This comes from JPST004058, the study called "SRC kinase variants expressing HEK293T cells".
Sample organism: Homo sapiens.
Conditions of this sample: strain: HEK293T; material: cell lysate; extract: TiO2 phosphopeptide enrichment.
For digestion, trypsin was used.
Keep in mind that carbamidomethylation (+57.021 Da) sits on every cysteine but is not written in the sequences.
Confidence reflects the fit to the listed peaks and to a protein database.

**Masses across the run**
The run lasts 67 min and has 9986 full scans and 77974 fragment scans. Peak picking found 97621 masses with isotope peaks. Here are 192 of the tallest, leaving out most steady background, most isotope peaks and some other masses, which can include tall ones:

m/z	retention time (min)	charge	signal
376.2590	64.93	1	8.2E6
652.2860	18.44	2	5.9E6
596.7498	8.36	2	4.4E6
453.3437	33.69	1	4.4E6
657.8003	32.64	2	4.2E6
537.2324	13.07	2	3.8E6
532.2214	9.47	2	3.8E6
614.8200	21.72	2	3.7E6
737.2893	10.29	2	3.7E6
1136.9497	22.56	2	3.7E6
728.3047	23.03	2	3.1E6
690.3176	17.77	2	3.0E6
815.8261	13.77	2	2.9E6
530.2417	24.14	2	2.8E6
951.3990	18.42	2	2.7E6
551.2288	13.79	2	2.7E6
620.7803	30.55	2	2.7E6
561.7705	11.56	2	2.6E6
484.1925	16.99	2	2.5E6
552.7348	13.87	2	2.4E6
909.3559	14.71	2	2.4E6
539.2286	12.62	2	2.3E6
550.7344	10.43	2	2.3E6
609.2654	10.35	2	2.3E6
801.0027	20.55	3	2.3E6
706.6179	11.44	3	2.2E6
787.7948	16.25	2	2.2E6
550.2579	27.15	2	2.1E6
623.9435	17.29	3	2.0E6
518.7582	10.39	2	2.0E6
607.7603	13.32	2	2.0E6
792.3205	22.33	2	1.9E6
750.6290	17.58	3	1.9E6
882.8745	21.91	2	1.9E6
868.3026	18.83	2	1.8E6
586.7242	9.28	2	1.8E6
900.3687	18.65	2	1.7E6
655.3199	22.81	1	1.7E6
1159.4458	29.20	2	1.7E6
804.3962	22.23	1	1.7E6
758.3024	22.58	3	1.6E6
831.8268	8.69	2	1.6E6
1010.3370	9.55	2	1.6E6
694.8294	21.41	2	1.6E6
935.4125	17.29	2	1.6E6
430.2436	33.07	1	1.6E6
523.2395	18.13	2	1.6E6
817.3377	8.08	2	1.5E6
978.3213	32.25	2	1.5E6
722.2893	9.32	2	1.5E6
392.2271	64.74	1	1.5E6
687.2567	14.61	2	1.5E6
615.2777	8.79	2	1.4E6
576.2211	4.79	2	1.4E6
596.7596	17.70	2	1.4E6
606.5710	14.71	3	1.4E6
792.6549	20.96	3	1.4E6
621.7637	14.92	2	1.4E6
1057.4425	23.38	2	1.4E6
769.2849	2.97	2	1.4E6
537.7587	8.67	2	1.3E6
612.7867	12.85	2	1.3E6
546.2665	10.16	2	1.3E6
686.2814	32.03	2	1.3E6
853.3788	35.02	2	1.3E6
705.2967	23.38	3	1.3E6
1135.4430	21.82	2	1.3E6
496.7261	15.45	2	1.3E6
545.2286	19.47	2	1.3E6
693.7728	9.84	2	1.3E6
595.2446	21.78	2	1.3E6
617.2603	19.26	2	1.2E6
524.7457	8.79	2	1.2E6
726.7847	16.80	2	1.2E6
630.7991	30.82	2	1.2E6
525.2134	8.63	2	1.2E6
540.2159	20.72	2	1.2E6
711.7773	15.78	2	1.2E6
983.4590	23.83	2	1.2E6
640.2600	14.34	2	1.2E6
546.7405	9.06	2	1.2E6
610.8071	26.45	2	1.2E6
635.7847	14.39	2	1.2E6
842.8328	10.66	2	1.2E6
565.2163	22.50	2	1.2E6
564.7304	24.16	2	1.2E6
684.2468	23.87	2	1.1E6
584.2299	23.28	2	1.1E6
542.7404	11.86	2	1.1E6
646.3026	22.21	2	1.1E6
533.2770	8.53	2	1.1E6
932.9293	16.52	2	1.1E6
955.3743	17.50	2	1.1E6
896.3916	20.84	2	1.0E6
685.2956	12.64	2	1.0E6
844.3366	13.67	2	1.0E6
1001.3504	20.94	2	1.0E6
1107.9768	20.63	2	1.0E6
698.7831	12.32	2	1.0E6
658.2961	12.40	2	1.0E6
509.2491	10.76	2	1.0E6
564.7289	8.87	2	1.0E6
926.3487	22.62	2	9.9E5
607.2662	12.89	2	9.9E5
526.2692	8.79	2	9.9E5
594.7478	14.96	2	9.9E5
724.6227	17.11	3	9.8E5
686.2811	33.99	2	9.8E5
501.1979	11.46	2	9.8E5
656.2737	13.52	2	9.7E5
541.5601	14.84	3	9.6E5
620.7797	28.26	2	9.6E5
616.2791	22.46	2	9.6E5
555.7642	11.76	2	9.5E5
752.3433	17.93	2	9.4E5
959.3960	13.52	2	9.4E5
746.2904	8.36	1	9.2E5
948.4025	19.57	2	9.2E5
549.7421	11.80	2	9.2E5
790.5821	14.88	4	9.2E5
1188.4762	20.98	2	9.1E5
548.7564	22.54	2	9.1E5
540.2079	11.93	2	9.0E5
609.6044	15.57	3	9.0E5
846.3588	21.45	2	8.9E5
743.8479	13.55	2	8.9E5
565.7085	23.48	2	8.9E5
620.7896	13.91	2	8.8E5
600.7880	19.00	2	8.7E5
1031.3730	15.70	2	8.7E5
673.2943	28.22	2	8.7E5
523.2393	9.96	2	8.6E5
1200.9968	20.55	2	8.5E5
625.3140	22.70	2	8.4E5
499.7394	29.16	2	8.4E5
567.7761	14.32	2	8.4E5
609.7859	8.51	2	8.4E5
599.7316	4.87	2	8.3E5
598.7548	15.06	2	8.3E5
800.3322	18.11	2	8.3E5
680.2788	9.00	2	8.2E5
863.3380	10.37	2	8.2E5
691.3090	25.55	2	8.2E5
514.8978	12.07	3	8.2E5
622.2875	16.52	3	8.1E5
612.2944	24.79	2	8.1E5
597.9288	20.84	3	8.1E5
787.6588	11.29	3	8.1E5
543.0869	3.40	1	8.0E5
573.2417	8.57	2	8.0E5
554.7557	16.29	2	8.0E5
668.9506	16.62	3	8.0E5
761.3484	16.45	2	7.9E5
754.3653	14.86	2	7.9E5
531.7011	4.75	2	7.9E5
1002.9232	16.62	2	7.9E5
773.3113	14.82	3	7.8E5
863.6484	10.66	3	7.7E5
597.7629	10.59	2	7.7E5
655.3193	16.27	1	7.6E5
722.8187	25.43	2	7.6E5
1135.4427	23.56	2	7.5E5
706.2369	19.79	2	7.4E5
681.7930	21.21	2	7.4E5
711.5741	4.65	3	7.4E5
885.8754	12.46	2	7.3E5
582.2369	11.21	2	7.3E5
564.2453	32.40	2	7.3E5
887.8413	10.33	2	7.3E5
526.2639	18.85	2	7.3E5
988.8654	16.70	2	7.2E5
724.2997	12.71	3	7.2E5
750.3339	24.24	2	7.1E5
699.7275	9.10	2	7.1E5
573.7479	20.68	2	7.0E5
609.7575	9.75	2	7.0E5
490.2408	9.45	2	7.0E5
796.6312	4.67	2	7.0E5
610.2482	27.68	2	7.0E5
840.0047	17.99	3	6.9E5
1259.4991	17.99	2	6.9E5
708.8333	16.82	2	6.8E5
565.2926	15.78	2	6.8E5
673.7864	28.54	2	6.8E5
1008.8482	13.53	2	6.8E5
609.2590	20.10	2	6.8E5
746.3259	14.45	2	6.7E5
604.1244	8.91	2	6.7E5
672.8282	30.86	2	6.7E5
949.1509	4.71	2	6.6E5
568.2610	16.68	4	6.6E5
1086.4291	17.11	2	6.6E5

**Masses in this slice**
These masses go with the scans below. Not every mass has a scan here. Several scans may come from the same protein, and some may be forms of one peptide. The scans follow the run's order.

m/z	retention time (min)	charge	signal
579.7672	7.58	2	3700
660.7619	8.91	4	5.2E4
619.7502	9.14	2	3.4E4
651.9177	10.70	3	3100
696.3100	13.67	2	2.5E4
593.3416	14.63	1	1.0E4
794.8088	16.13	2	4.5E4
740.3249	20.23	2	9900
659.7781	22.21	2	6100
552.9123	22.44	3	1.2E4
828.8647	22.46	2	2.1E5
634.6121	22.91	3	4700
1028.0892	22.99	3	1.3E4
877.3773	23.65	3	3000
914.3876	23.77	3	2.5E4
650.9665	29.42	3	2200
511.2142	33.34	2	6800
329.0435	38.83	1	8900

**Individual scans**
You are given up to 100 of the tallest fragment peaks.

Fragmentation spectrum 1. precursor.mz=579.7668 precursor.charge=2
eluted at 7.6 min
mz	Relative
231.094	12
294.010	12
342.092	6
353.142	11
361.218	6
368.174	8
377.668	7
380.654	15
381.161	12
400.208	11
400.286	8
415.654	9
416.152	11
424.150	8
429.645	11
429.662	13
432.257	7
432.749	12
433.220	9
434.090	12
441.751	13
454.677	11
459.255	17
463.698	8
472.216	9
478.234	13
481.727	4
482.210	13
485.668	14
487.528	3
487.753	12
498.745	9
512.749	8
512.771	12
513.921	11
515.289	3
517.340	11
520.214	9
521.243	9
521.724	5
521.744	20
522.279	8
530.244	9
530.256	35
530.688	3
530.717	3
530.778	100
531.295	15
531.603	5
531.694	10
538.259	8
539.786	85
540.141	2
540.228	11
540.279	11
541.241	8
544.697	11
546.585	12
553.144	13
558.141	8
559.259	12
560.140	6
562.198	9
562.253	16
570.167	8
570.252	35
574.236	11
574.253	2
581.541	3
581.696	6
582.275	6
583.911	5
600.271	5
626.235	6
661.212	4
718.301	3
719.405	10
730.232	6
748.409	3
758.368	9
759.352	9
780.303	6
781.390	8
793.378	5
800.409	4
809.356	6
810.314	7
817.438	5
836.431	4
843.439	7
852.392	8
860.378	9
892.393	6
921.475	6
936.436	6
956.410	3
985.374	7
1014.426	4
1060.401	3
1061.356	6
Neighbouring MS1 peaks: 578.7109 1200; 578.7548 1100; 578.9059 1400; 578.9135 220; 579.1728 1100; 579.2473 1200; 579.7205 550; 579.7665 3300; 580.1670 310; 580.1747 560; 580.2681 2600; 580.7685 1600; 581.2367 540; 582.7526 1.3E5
Ion assignments: 361.22 (y3+ +VSR), 432.26 (y4+ +A), 748.41 (y7+ +TNT), 626.24 (b5+), 515.29 (y5-H2O+), 780.30 (b7-H2O+), 400.21 (b8-H3PO4++), 530.78 (precursor-H3PO4++)
Candidate sequences:
1. SRS[Phospho]TNTAVSR: 40%
2. S[Phospho]RSTNTAVSR: 30%
3. SRST[Phospho]NTAVSR: 10%
4. SRSTNT[Phospho]AVSR: 5%
Too few site-determining ions to place the modification firmly.
From: Arginine and glutamate-rich protein 1 (ARGLU1, Q9NWB6)

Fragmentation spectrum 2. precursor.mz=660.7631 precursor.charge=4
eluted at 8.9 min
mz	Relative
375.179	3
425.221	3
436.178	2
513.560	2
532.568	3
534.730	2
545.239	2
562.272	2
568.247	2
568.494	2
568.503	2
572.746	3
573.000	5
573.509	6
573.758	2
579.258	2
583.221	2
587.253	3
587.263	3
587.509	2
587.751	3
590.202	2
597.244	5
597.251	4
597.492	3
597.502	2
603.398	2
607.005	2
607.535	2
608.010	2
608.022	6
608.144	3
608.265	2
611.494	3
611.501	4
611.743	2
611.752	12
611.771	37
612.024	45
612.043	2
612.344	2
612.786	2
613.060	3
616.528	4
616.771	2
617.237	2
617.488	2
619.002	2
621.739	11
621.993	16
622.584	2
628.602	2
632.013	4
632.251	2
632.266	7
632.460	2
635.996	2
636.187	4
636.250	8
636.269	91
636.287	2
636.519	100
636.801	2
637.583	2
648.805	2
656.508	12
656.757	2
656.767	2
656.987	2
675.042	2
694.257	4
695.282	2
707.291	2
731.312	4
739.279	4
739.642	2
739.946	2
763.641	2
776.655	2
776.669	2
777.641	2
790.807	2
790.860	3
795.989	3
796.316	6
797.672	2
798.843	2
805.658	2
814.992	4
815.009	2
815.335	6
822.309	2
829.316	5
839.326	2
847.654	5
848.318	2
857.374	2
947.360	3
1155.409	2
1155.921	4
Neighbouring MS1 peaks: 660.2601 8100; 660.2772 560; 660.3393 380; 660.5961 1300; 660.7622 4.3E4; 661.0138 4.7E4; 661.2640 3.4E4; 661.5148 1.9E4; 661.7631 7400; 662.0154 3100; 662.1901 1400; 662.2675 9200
Ion assignments: 829.32 (y6+), 739.28 (y19+++), 621.74 (y22++++ +PGN), 847.65 (y23+++ +G), 636.00 (y23++++), 425.22 (b5+), 562.27 (b6+ +H), 1155.41 (b22++), 545.24 (b6-NH3+), 796.32 (b16-H2O++), 857.37 (b18-H3PO4++), 636.27 (precursor-H3PO4++++), 656.51 (precursor-NH3++++), 621.99 (y22++++ 13C), 636.52 (precursor-H3PO4++++ 13C), 656.76 (precursor-NH3++++ 13C)
Candidate sequences:
1. VGPGNHGT[Phospho]EGSGGERHSDTDS[Phospho]DRR: 15%
2. VGPGNHGTEGS[Phospho]GGERHSDTDS[Phospho]DRR: 10%
3. VGPGNHGT[Phospho]EGSGGERHS[Phospho]DTDSDRR: 10%
4. VGPGNHGT[Phospho]EGSGGERHSDT[Phospho]DSDRR: 5%
Too few site-determining ions to place the modification firmly.
From: Translocation protein SEC62 (SEC62, Q99442), if the peptide is right

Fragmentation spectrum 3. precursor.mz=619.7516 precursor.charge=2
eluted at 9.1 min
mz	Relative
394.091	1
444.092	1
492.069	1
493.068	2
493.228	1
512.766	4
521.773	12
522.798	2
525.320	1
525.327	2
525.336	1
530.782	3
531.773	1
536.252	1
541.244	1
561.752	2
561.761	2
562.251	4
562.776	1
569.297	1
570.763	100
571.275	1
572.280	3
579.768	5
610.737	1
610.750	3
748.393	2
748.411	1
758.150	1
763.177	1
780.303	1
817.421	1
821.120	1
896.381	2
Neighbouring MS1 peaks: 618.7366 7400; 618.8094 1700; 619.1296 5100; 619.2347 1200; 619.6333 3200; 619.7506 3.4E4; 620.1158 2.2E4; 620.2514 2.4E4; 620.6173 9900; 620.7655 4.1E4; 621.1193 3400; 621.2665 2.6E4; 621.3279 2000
Ion assignments: 748.39 (y7+), 536.25 (y9++ +RS[Phospho]), 817.42 (y8-H3PO4+), 780.30 (b7-H3PO4+), 570.76 (precursor-H3PO4++), 610.75 (precursor-H2O++)
Candidate sequences:
1. S[Phospho]RS[Phospho]TNTAVSR: 75%
2. S[Phospho]RSTNT[Phospho]AVSR: 5%
Too few site-determining ions to place the modification firmly.
From: Arginine and glutamate-rich protein 1 (ARGLU1, Q9NWB6), if the peptide is right

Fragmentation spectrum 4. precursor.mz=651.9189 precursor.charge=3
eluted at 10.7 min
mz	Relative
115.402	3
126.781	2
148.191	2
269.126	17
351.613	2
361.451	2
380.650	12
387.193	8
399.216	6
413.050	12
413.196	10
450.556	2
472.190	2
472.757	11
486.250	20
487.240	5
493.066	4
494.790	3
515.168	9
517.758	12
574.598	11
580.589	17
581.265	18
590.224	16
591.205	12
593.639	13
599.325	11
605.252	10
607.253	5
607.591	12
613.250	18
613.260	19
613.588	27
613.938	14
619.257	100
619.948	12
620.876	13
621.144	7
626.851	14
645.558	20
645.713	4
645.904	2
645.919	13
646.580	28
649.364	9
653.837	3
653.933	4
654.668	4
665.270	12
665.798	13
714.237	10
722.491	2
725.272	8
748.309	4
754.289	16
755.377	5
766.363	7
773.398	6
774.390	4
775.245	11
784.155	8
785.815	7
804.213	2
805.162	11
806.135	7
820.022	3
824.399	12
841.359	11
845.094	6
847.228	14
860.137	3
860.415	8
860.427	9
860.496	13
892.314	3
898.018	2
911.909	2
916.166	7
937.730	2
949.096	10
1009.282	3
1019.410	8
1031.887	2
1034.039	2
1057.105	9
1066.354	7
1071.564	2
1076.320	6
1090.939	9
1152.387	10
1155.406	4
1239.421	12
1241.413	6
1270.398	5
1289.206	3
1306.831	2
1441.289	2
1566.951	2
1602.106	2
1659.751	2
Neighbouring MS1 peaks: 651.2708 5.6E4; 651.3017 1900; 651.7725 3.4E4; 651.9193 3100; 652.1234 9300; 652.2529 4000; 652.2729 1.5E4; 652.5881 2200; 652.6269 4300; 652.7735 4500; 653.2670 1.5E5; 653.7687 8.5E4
Ion assignments: 399.22 (y3+ +SHR), 486.25 (y4+ +S), 599.33 (y5+ +L), 773.40 (y7+ +SS), 387.19 (y7++), 860.43 (y8+ +S), 725.27 (b6+), 755.38 (y7-H2O+), 785.82 (y15-H3PO4++), 269.13 (b2-NH3+), 1076.32 (b9-H2O+), 619.26 (precursor-H3PO4+++), 645.92 (precursor-H2O+++)
Candidate sequences:
1. ERGS[Phospho]QSS[Phospho]DSSSSLSSHR: 40%
2. ERGSQS[Phospho]S[Phospho]DSSSSLSSHR: 20%
3. ERGS[Phospho]QSSDS[Phospho]SSSLSSHR: 15%
4. ERGSQS[Phospho]SDS[Phospho]SSSLSSHR: 5%
Too few site-determining ions to place the modification firmly.
From: Nuclear receptor corepressor 1 (NCOR1, O75376), if the peptide is right

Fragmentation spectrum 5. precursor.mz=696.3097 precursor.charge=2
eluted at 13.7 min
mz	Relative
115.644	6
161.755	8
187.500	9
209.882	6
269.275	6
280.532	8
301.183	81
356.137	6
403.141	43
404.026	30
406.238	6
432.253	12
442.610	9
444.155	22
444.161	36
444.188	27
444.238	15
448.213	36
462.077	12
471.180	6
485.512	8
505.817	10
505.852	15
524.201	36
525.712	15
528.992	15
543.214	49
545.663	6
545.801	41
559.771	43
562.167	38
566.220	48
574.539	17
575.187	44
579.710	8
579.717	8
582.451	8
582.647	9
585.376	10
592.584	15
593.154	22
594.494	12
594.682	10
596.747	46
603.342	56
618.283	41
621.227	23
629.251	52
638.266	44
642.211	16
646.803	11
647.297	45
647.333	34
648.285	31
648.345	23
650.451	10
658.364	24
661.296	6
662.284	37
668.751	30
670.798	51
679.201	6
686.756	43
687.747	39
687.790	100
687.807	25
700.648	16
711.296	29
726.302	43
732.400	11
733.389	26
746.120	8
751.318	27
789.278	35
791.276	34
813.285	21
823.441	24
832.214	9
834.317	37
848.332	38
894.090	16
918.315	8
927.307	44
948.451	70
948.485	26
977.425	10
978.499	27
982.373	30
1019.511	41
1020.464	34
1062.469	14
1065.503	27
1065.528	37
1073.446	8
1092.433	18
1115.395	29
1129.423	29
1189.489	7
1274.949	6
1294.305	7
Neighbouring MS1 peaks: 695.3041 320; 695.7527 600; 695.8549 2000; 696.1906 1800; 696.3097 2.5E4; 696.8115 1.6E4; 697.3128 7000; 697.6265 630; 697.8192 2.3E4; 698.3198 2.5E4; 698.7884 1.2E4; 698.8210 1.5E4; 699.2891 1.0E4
Ion assignments: 301.18 (y3+ +PGK), 603.34 (y6+ +SSK), 732.40 (y7+ +E), 948.45 (y9+ +TD), 444.16 (b3+ +SLY[Phospho]), 789.28 (b6+ +TDE), 642.21 (b5-H2O+), 647.33 (precursor-H3PO4++), 687.79 (precursor-NH3++)
Candidate sequences:
1. SLY[Phospho]TDESSKPGK: 75%
2. S[Phospho]LYTDESSKPGK: 15%
Too few site-determining ions to place the modification firmly.
From: Nucleolar and spindle-associated protein 1 (NUSAP1, Q9BXS6)

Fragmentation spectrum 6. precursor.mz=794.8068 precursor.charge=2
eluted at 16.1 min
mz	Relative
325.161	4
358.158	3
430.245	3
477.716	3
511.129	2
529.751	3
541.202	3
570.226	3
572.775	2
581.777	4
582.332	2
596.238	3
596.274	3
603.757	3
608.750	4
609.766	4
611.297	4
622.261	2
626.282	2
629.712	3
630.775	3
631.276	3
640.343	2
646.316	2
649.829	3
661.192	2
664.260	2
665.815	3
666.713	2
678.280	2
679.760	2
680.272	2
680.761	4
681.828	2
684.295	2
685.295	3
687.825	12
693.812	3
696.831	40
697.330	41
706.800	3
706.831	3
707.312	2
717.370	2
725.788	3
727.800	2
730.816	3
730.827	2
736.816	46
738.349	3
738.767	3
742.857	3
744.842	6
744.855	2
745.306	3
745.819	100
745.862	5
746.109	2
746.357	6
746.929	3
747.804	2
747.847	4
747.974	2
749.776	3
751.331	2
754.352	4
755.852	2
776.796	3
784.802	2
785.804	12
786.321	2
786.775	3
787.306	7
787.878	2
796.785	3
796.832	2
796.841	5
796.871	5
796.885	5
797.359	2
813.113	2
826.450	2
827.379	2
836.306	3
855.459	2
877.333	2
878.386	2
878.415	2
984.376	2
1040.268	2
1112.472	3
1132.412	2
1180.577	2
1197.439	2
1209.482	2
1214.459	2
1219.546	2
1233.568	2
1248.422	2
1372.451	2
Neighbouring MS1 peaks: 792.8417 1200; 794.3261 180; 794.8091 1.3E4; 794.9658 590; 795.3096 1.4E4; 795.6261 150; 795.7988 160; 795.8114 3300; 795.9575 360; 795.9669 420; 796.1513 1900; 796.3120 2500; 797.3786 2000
Ion assignments: 611.30 (y4+), 827.38 (y6+ +ES), 1214.46 (y9+ +Y[Phospho]GS), 679.76 (y11++ +SG), 1197.44 (y9-NH3+), 630.78 (y11-H3PO4++), 745.82 (precursor-H3PO4++), 785.80 (precursor-H2O++), 631.28 (y11-H3PO4++ 13C)
Candidate sequences:
1. TESGY[Phospho]GSESS[Phospho]LRR: 25%
2. TESGY[Phospho]GSES[Phospho]SLRR: 20%
3. TESGYGS[Phospho]ESS[Phospho]LRR: 15%
4. TESGYGS[Phospho]ES[Phospho]SLRR: 10%
Too few site-determining ions to place the modification firmly.
From: Ceramide transfer protein (CERT1, Q9Y5P4), if the peptide is right

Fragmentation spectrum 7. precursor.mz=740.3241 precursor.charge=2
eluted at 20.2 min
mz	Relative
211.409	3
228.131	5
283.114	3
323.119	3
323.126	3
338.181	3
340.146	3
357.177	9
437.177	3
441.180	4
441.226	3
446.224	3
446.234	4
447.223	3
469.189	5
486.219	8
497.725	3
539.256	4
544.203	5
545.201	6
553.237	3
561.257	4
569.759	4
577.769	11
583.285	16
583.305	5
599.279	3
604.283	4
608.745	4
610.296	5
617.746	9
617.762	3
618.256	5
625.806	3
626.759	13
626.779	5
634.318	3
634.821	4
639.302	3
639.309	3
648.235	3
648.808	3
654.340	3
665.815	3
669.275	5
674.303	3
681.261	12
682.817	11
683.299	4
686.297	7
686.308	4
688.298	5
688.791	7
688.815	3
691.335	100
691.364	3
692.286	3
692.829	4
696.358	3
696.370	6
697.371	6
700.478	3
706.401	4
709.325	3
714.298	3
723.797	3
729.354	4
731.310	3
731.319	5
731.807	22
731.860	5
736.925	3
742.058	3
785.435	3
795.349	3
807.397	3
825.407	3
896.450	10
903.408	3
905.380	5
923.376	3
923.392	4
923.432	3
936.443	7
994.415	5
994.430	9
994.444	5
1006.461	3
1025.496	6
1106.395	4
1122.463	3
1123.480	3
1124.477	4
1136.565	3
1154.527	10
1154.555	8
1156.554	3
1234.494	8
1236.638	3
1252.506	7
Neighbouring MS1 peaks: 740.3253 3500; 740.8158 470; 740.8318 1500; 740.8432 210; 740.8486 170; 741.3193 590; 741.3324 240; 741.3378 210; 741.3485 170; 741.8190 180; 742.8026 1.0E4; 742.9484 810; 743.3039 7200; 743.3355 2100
Ion assignments: 544.20 (y4+), 681.26 (y5+ +H), 923.39 (y7+ +EL), 994.43 (y8+ +A), 497.73 (y8++), 1123.48 (y9+ +E), 1252.51 (y10+ +E), 626.76 (y10++), 683.30 (y11++ +L), 228.13 (b2+ +NL), 357.18 (b3+ +E), 486.22 (b4+ +E), 686.30 (b6+ +AE), 936.44 (b8+ +LH), 446.22 (y4-H3PO4+), 583.29 (y5-H3PO4+), 696.37 (y6-H3PO4+), 825.41 (y7-H3PO4+), 905.38 (y7-H2O+), 896.45 (y8-H3PO4+), 1025.50 (y9-H3PO4+), 553.24 (y9-H2O++), 1154.53 (y10-H3PO4+), 1234.49 (y10-H2O+), 577.77 (y10-H3PO4++), 617.75 (y10-H2O++), 618.26 (y10-NH3++), 634.32 (y11-H3PO4++), 674.30 (y11-H2O++), 340.15 (b3-NH3+), 469.19 (b4-NH3+), 539.26 (b5-H2O+), 669.28 (b6-NH3+), 691.34 (precursor-H3PO4++), 731.32 (precursor-H2O++), 731.81 (precursor-NH3++), 634.82 (y11-H3PO4++ 13C), 1124.48 (y9+ 13C)
Candidate sequences:
1. NLEEAELHS[Phospho]TEK: 65%
2. NLEEAELHST[Phospho]EK: 35%
Too few site-determining ions to place the modification firmly.
From: RecQ-like DNA helicase BLM (BLM, P54132)

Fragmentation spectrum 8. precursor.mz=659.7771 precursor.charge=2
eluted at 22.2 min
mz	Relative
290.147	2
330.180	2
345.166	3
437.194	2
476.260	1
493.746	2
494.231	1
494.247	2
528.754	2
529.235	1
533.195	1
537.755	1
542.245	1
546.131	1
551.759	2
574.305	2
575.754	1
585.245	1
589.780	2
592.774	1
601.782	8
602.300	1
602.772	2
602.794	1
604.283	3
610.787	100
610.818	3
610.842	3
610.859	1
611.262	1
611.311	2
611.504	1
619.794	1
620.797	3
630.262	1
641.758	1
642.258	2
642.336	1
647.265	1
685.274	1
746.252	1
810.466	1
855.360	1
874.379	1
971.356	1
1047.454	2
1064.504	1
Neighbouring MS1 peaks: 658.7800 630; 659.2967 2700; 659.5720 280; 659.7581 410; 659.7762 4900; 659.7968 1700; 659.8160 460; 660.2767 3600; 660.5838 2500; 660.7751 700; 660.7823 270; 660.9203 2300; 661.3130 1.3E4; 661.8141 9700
Ion assignments: 290.15 (y2+ +DR), 574.31 (y4+ +QR), 345.17 (y5++ +D), 971.36 (y7+ +S[Phospho]D), 437.19 (y7-H3PO4++), 493.75 (y8-H3PO4++), 330.18 (b3-H2O+), 647.27 (b6-H3PO4+), 610.79 (precursor-H3PO4++), 494.25 (y8-H3PO4++ 13C)
Candidate sequences:
1. FSLS[Phospho]DDQRDR: 95%
From: Ankyrin repeat domain-containing protein 11 (ANKRD11, Q6UB99)

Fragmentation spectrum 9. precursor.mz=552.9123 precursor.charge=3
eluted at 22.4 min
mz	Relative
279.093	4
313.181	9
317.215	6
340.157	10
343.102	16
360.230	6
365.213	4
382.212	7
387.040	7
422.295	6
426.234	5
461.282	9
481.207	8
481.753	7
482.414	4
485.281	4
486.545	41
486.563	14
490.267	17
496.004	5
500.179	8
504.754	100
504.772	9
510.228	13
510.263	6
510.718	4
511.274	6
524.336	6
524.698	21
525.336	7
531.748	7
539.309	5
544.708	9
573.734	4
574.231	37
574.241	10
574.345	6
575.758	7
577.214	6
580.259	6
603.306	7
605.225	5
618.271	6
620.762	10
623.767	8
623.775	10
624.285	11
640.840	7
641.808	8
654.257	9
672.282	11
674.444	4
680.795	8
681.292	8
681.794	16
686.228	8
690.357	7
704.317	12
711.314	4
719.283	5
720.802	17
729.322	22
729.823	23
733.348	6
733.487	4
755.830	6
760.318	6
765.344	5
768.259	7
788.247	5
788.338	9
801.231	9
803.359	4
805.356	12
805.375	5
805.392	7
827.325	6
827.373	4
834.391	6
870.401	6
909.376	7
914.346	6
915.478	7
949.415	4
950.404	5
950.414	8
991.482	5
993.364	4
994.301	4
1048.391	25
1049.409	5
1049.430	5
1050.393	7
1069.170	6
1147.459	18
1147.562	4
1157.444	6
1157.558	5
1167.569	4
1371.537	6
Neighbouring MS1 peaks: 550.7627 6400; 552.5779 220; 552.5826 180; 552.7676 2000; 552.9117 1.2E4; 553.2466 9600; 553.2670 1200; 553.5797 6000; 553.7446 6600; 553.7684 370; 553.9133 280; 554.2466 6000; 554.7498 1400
Ion assignments: 360.23 (y3+ +GKR), 461.28 (y4+ +T), 704.32 (y5+ +Y[Phospho]), 805.36 (y6+ +T), 1048.39 (y7+ +Y[Phospho]), 524.70 (y7++), 1147.46 (y8+ +V), 574.23 (y8++), 623.77 (y9++ +V), 680.80 (y10++ +N), 729.32 (y11++ +P), 486.55 (y11+++), 510.23 (y12+++ +A), 510.26 (b6+), 788.34 (y6-NH3+), 672.28 (y10-NH3++), 720.80 (y11-NH3++), 755.83 (y12-H2O++), 681.29 (y10++ 13C), 729.82 (y11++ 13C)
Candidate sequences:
1. GAAPNVVY[Phospho]TY[Phospho]TGKR: 99%
From: Cleavage and polyadenylation specificity factor subunit 6 (CPSF6, Q16630)

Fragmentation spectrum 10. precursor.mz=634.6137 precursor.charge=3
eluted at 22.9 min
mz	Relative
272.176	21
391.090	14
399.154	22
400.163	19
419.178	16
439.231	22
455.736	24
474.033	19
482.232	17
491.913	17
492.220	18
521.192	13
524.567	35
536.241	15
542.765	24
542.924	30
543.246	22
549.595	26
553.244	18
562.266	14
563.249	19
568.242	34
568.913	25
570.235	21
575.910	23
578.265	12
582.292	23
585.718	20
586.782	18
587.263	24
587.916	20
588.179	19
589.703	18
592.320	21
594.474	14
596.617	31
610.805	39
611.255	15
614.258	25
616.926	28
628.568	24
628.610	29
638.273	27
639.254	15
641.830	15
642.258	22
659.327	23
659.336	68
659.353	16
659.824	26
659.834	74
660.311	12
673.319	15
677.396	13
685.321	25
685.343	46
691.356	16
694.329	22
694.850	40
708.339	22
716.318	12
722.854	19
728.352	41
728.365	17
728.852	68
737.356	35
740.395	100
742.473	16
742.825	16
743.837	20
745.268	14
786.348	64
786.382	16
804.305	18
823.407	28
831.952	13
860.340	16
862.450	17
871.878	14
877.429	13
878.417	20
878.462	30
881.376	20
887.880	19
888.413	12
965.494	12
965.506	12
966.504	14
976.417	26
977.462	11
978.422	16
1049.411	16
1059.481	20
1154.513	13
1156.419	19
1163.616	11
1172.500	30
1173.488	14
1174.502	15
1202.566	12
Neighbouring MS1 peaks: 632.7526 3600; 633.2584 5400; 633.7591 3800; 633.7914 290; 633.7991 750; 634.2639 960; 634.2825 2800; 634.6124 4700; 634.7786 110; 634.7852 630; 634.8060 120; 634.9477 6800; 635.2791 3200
Ion assignments: 272.18 (y2+ +PR), 740.40 (y6+), 439.23 (y7++ +H), 582.29 (y10++ +AQS), 610.81 (y11++ +G), 659.33 (y12++ +P), 742.83 (y13++ +S[Phospho]), 786.35 (y14++ +S), 737.36 (y14-H3PO4++), 871.88 (y16-NH3++), 400.16 (b5-H2O+), 628.61 (precursor-H2O+++), 659.82 (y12++ 13C)
Candidate sequences:
1. AAGMSS[Phospho]PGAQSHPEELPR: 80%
2. AAGMS[Phospho]SPGAQSHPEELPR: 5%
Too few site-determining ions to place the modification firmly.
From: Unconventional myosin-IXb (MYO9B, Q13459)

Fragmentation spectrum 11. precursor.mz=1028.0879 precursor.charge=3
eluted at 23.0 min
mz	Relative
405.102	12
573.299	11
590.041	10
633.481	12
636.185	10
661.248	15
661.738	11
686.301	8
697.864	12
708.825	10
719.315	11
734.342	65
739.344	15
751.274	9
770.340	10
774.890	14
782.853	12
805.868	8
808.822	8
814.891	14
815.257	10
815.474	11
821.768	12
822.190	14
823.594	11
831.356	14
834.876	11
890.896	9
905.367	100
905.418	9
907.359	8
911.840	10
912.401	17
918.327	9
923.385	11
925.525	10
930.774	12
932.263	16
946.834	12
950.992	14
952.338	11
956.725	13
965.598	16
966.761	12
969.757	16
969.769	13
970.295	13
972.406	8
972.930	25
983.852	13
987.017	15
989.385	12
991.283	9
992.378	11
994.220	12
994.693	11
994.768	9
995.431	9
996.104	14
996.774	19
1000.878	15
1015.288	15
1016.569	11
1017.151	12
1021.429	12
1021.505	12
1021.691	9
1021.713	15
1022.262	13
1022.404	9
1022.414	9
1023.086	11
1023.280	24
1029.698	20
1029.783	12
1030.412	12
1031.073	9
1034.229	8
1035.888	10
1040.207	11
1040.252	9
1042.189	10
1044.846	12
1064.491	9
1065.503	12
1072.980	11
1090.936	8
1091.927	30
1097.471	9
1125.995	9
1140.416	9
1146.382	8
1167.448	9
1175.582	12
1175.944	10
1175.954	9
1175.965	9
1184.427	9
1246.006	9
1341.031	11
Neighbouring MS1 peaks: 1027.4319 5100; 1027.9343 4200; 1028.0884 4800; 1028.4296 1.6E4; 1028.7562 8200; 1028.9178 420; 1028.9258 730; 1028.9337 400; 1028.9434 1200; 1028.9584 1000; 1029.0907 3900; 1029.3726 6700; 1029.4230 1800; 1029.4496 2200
Ion assignments: 734.34 (y8+), 1064.49 (y12+), 923.39 (y19++), 1140.42 (b10+), 661.25 (b12-NH3++), 1000.88 (b18-H2O++), 995.43 (precursor-H3PO4+++), 1022.41 (precursor-NH3+++), 1065.50 (y12+ 13C)
Candidate sequences:
1. EDKS[Phospho]PSEESAPTTS[Phospho]PESVSGSVPSSGSSGR: 15%
2. EDKS[Phospho]PSEESAPTTSPES[Phospho]VSGSVPSSGSSGR: 5%
3. EDKSPSEES[Phospho]APTTS[Phospho]PESVSGSVPSSGSSGR: 5%
Too few site-determining ions to place the modification firmly.
From: UV excision repair protein RAD23 homolog A (RAD23A, P54725), if the peptide is right

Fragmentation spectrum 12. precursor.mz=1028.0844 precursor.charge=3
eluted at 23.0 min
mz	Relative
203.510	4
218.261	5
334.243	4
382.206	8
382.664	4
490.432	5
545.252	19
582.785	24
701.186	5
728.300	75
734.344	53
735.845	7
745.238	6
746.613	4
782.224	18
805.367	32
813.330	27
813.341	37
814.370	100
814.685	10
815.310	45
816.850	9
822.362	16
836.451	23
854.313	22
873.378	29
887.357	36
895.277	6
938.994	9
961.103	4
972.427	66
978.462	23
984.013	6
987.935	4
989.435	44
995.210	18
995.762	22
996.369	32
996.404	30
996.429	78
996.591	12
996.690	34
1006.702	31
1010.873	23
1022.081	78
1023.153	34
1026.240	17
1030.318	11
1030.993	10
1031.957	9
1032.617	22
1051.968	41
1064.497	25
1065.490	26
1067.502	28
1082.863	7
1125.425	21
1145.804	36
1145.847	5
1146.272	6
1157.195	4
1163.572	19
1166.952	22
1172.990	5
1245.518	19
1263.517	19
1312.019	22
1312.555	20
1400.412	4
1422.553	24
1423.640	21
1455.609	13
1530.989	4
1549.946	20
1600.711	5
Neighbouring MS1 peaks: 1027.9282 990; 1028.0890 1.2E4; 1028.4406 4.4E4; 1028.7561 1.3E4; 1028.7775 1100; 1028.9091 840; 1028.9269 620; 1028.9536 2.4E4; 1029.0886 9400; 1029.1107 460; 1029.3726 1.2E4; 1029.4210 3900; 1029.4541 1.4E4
Ion assignments: 734.34 (y8+), 1064.50 (y12+), 1163.57 (y13+ +V), 822.36 (y17++), 1125.43 (b21++), 813.34 (y17-H2O++), 1263.52 (y26-NH3++), 1422.55 (b13-NH3+), 1022.08 (precursor-H2O+++)
Candidate sequences:
1. EDKS[Phospho]PSEESAPTTS[Phospho]PESVSGSVPSSGSSGR: 20%
2. EDKS[Phospho]PSEESAPTTSPES[Phospho]VSGSVPSSGSSGR: 10%
3. EDKS[Phospho]PSEES[Phospho]APTTSPESVSGSVPSSGSSGR: 10%
Too few site-determining ions to place the modification firmly.
From: UV excision repair protein RAD23 homolog A (RAD23A, P54725), if the peptide is right

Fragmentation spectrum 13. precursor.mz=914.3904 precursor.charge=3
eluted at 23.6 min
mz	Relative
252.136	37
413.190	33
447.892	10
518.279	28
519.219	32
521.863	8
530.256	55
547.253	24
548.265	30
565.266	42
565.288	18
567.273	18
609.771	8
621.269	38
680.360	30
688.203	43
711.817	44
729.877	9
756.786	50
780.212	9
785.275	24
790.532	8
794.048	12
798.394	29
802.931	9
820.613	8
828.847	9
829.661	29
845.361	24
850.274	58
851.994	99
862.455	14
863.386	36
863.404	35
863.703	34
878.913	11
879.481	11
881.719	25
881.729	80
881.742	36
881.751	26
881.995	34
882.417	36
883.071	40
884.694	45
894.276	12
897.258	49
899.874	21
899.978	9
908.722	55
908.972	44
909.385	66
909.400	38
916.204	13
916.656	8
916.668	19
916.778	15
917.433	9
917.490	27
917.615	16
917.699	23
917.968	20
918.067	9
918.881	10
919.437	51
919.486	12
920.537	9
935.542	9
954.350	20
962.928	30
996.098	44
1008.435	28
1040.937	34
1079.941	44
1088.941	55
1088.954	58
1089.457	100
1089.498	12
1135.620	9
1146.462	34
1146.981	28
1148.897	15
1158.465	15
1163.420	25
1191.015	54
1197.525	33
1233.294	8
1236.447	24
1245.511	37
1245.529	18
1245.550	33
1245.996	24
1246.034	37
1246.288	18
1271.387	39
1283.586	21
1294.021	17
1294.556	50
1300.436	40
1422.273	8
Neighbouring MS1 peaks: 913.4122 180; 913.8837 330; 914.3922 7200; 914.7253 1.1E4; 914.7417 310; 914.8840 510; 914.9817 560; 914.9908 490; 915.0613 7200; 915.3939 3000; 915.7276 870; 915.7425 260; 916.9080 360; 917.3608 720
Ion assignments: 1088.95 (y18++), 1146.46 (y19++ +D), 1245.51 (y21++ +PT), 1294.02 (y22++ +P), 252.14 (b3+ +GPP), 565.27 (b6+ +PTD), 1008.44 (b18++), 1158.47 (b20++ +Y[Phospho]G), 519.22 (y9-NH3++), 1079.94 (y18-H2O++), 547.25 (b6-H2O+), 881.73 (precursor-H3PO4+++), 908.72 (precursor-NH3+++), 1089.46 (y18++ 13C)
Candidate sequences:
1. GPPPTDPYGRPPPY[Phospho]DRGDY[Phospho]GPPGR: 45%
2. GPPPTDPY[Phospho]GRPPPYDRGDY[Phospho]GPPGR: 45%
Too few site-determining ions to place the modification firmly.
From: Cleavage and polyadenylation specificity factor subunit 6 (CPSF6, Q16630)

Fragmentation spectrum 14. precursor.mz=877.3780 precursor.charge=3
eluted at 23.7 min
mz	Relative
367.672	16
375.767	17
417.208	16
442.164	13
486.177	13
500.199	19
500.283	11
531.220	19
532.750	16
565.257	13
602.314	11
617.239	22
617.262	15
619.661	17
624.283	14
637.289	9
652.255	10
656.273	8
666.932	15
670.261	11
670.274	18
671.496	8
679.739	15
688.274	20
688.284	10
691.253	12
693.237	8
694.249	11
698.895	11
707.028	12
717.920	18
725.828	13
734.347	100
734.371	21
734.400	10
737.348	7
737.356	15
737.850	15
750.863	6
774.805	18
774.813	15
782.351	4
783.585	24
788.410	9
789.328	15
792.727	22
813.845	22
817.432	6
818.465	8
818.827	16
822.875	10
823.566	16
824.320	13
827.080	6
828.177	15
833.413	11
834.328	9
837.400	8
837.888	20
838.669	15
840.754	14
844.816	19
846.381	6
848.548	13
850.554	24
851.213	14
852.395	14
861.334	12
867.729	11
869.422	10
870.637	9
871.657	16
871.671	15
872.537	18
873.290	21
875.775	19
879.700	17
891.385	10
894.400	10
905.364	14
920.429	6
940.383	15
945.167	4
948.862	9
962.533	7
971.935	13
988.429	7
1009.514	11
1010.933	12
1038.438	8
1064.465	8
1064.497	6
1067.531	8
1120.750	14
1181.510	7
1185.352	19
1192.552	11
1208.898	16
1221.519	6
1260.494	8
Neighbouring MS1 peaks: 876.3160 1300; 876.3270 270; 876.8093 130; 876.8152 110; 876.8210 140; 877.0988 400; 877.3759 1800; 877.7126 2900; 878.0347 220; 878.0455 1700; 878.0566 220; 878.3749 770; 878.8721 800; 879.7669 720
Ion assignments: 637.29 (y7+), 734.35 (y8+ +P), 367.67 (y8++), 833.41 (y9+ +V), 417.21 (y9++), 920.43 (y10+ +S), 1064.50 (y12+ +SG), 532.75 (y12++), 971.94 (y20++), 617.24 (b6+), 688.27 (b7+ +A), 813.85 (y17-NH3++), 670.27 (b7-H2O+)
Candidate sequences:
1. SPSEESAPTTS[Phospho]PESVSGSVPSSGSSGR: 50%
2. SPSEESAPTTSPES[Phospho]VSGSVPSSGSSGR: 20%
3. SPSEESAPTT[Phospho]SPESVSGSVPSSGSSGR: 10%
4. SPSEESAPT[Phospho]TSPESVSGSVPSSGSSGR: 5%
Too few site-determining ions to place the modification firmly.
From: UV excision repair protein RAD23 homolog A (RAD23A, P54725)

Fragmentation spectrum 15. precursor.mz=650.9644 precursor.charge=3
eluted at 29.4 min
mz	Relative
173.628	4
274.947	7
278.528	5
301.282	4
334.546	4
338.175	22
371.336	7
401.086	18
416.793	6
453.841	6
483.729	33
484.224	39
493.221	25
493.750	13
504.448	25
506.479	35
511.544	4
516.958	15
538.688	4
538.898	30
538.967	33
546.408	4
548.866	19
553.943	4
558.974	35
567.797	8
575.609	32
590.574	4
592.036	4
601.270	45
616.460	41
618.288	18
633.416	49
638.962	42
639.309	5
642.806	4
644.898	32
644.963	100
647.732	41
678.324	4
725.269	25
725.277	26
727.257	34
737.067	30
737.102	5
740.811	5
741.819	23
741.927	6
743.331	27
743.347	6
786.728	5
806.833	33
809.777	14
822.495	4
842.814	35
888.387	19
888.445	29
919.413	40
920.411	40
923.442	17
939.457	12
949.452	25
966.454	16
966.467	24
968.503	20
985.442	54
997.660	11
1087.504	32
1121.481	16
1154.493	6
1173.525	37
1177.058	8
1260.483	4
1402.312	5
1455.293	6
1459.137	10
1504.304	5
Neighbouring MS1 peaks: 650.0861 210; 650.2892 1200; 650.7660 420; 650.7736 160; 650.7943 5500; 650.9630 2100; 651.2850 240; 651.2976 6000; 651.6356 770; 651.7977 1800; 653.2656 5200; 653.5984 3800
Ion assignments: nothing assigned
Candidate sequences: none found

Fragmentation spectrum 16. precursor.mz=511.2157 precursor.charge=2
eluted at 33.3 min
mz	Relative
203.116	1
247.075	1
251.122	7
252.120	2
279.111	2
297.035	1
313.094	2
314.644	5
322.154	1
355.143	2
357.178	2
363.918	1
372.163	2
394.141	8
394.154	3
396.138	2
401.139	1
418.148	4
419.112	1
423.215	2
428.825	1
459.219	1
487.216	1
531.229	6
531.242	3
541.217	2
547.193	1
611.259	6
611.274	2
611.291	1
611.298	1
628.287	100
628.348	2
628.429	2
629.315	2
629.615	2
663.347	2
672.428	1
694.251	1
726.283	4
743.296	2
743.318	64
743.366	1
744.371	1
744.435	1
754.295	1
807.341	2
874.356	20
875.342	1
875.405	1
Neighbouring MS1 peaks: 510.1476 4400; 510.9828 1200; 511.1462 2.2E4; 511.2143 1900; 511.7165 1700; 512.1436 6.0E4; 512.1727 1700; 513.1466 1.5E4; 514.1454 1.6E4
Ion assignments: 418.15 (y2+ +Y[Phospho]R), 531.23 (y3+ +I), 628.29 (y4+ +P), 314.64 (y4++), 743.32 (y5+ +D), 372.16 (y5++), 874.36 (y6+ +M), 279.11 (b2+ +FM), 394.14 (b3+ +D), 611.26 (y4-NH3+), 726.28 (y5-NH3+), 251.12 (a2+), 247.08 (int(MD))
Candidate sequences:
1. FMDPIY[Phospho]R: 99%
From: Histone-lysine N-methyltransferase MECOM (MECOM, Q03112) (or a close relative)

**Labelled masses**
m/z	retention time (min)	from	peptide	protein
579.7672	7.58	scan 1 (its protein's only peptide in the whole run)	SRS[Phospho]TNTAVSR (site uncertain)	ARGLU1 (rests on one peptide)
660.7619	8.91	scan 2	VGPGNHGT[Phospho]EGSGGERHSDTDS[Phospho]DRR (only a guess)	SEC62, if the peptide is right
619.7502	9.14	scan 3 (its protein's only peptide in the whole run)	S[Phospho]RS[Phospho]TNTAVSR (uncertain)	ARGLU1, if the peptide is right (rests on one peptide)
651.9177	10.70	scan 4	ERGS[Phospho]QSS[Phospho]DSSSSLSSHR (only a guess)	NCOR1, if the peptide is right
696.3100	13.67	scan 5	SLY[Phospho]TDESSKPGK (site uncertain)	NUSAP1
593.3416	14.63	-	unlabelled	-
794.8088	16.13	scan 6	TESGY[Phospho]GSESS[Phospho]LRR (only a guess)	CERT1, if the peptide is right
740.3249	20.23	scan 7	NLEEAELHS[Phospho]TEK (site uncertain)	BLM
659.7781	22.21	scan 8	FSLS[Phospho]DDQRDR	ANKRD11
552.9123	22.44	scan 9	GAAPNVVY[Phospho]TY[Phospho]TGKR	CPSF6
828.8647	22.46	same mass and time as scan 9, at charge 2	GAAPNVVY[Phospho]TY[Phospho]TGKR	CPSF6
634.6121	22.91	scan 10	AAGMSS[Phospho]PGAQSHPEELPR (site uncertain)	MYO9B
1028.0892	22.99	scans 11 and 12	EDKS[Phospho]PSEESAPTTS[Phospho]PESVSGSVPSSGSSGR (only a guess)	RAD23A, if the peptide is right
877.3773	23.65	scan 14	SPSEESAPTTS[Phospho]PESVSGSVPSSGSSGR (site uncertain)	RAD23A
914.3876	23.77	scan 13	GPPPTDPYGRPPPY[Phospho]DRGDY[Phospho]GPPGR (site uncertain)	CPSF6
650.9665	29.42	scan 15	unlabelled	-
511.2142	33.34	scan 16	FMDPIY[Phospho]R	MECOM (or a close relative)
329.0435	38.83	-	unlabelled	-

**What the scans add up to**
- Scans 9 and 13: 2 peptides of Cleavage and polyadenylation specificity factor subunit 6 (CPSF6, Q16630). These scans cover residues 67-80 and 377-400 of its 551 residues.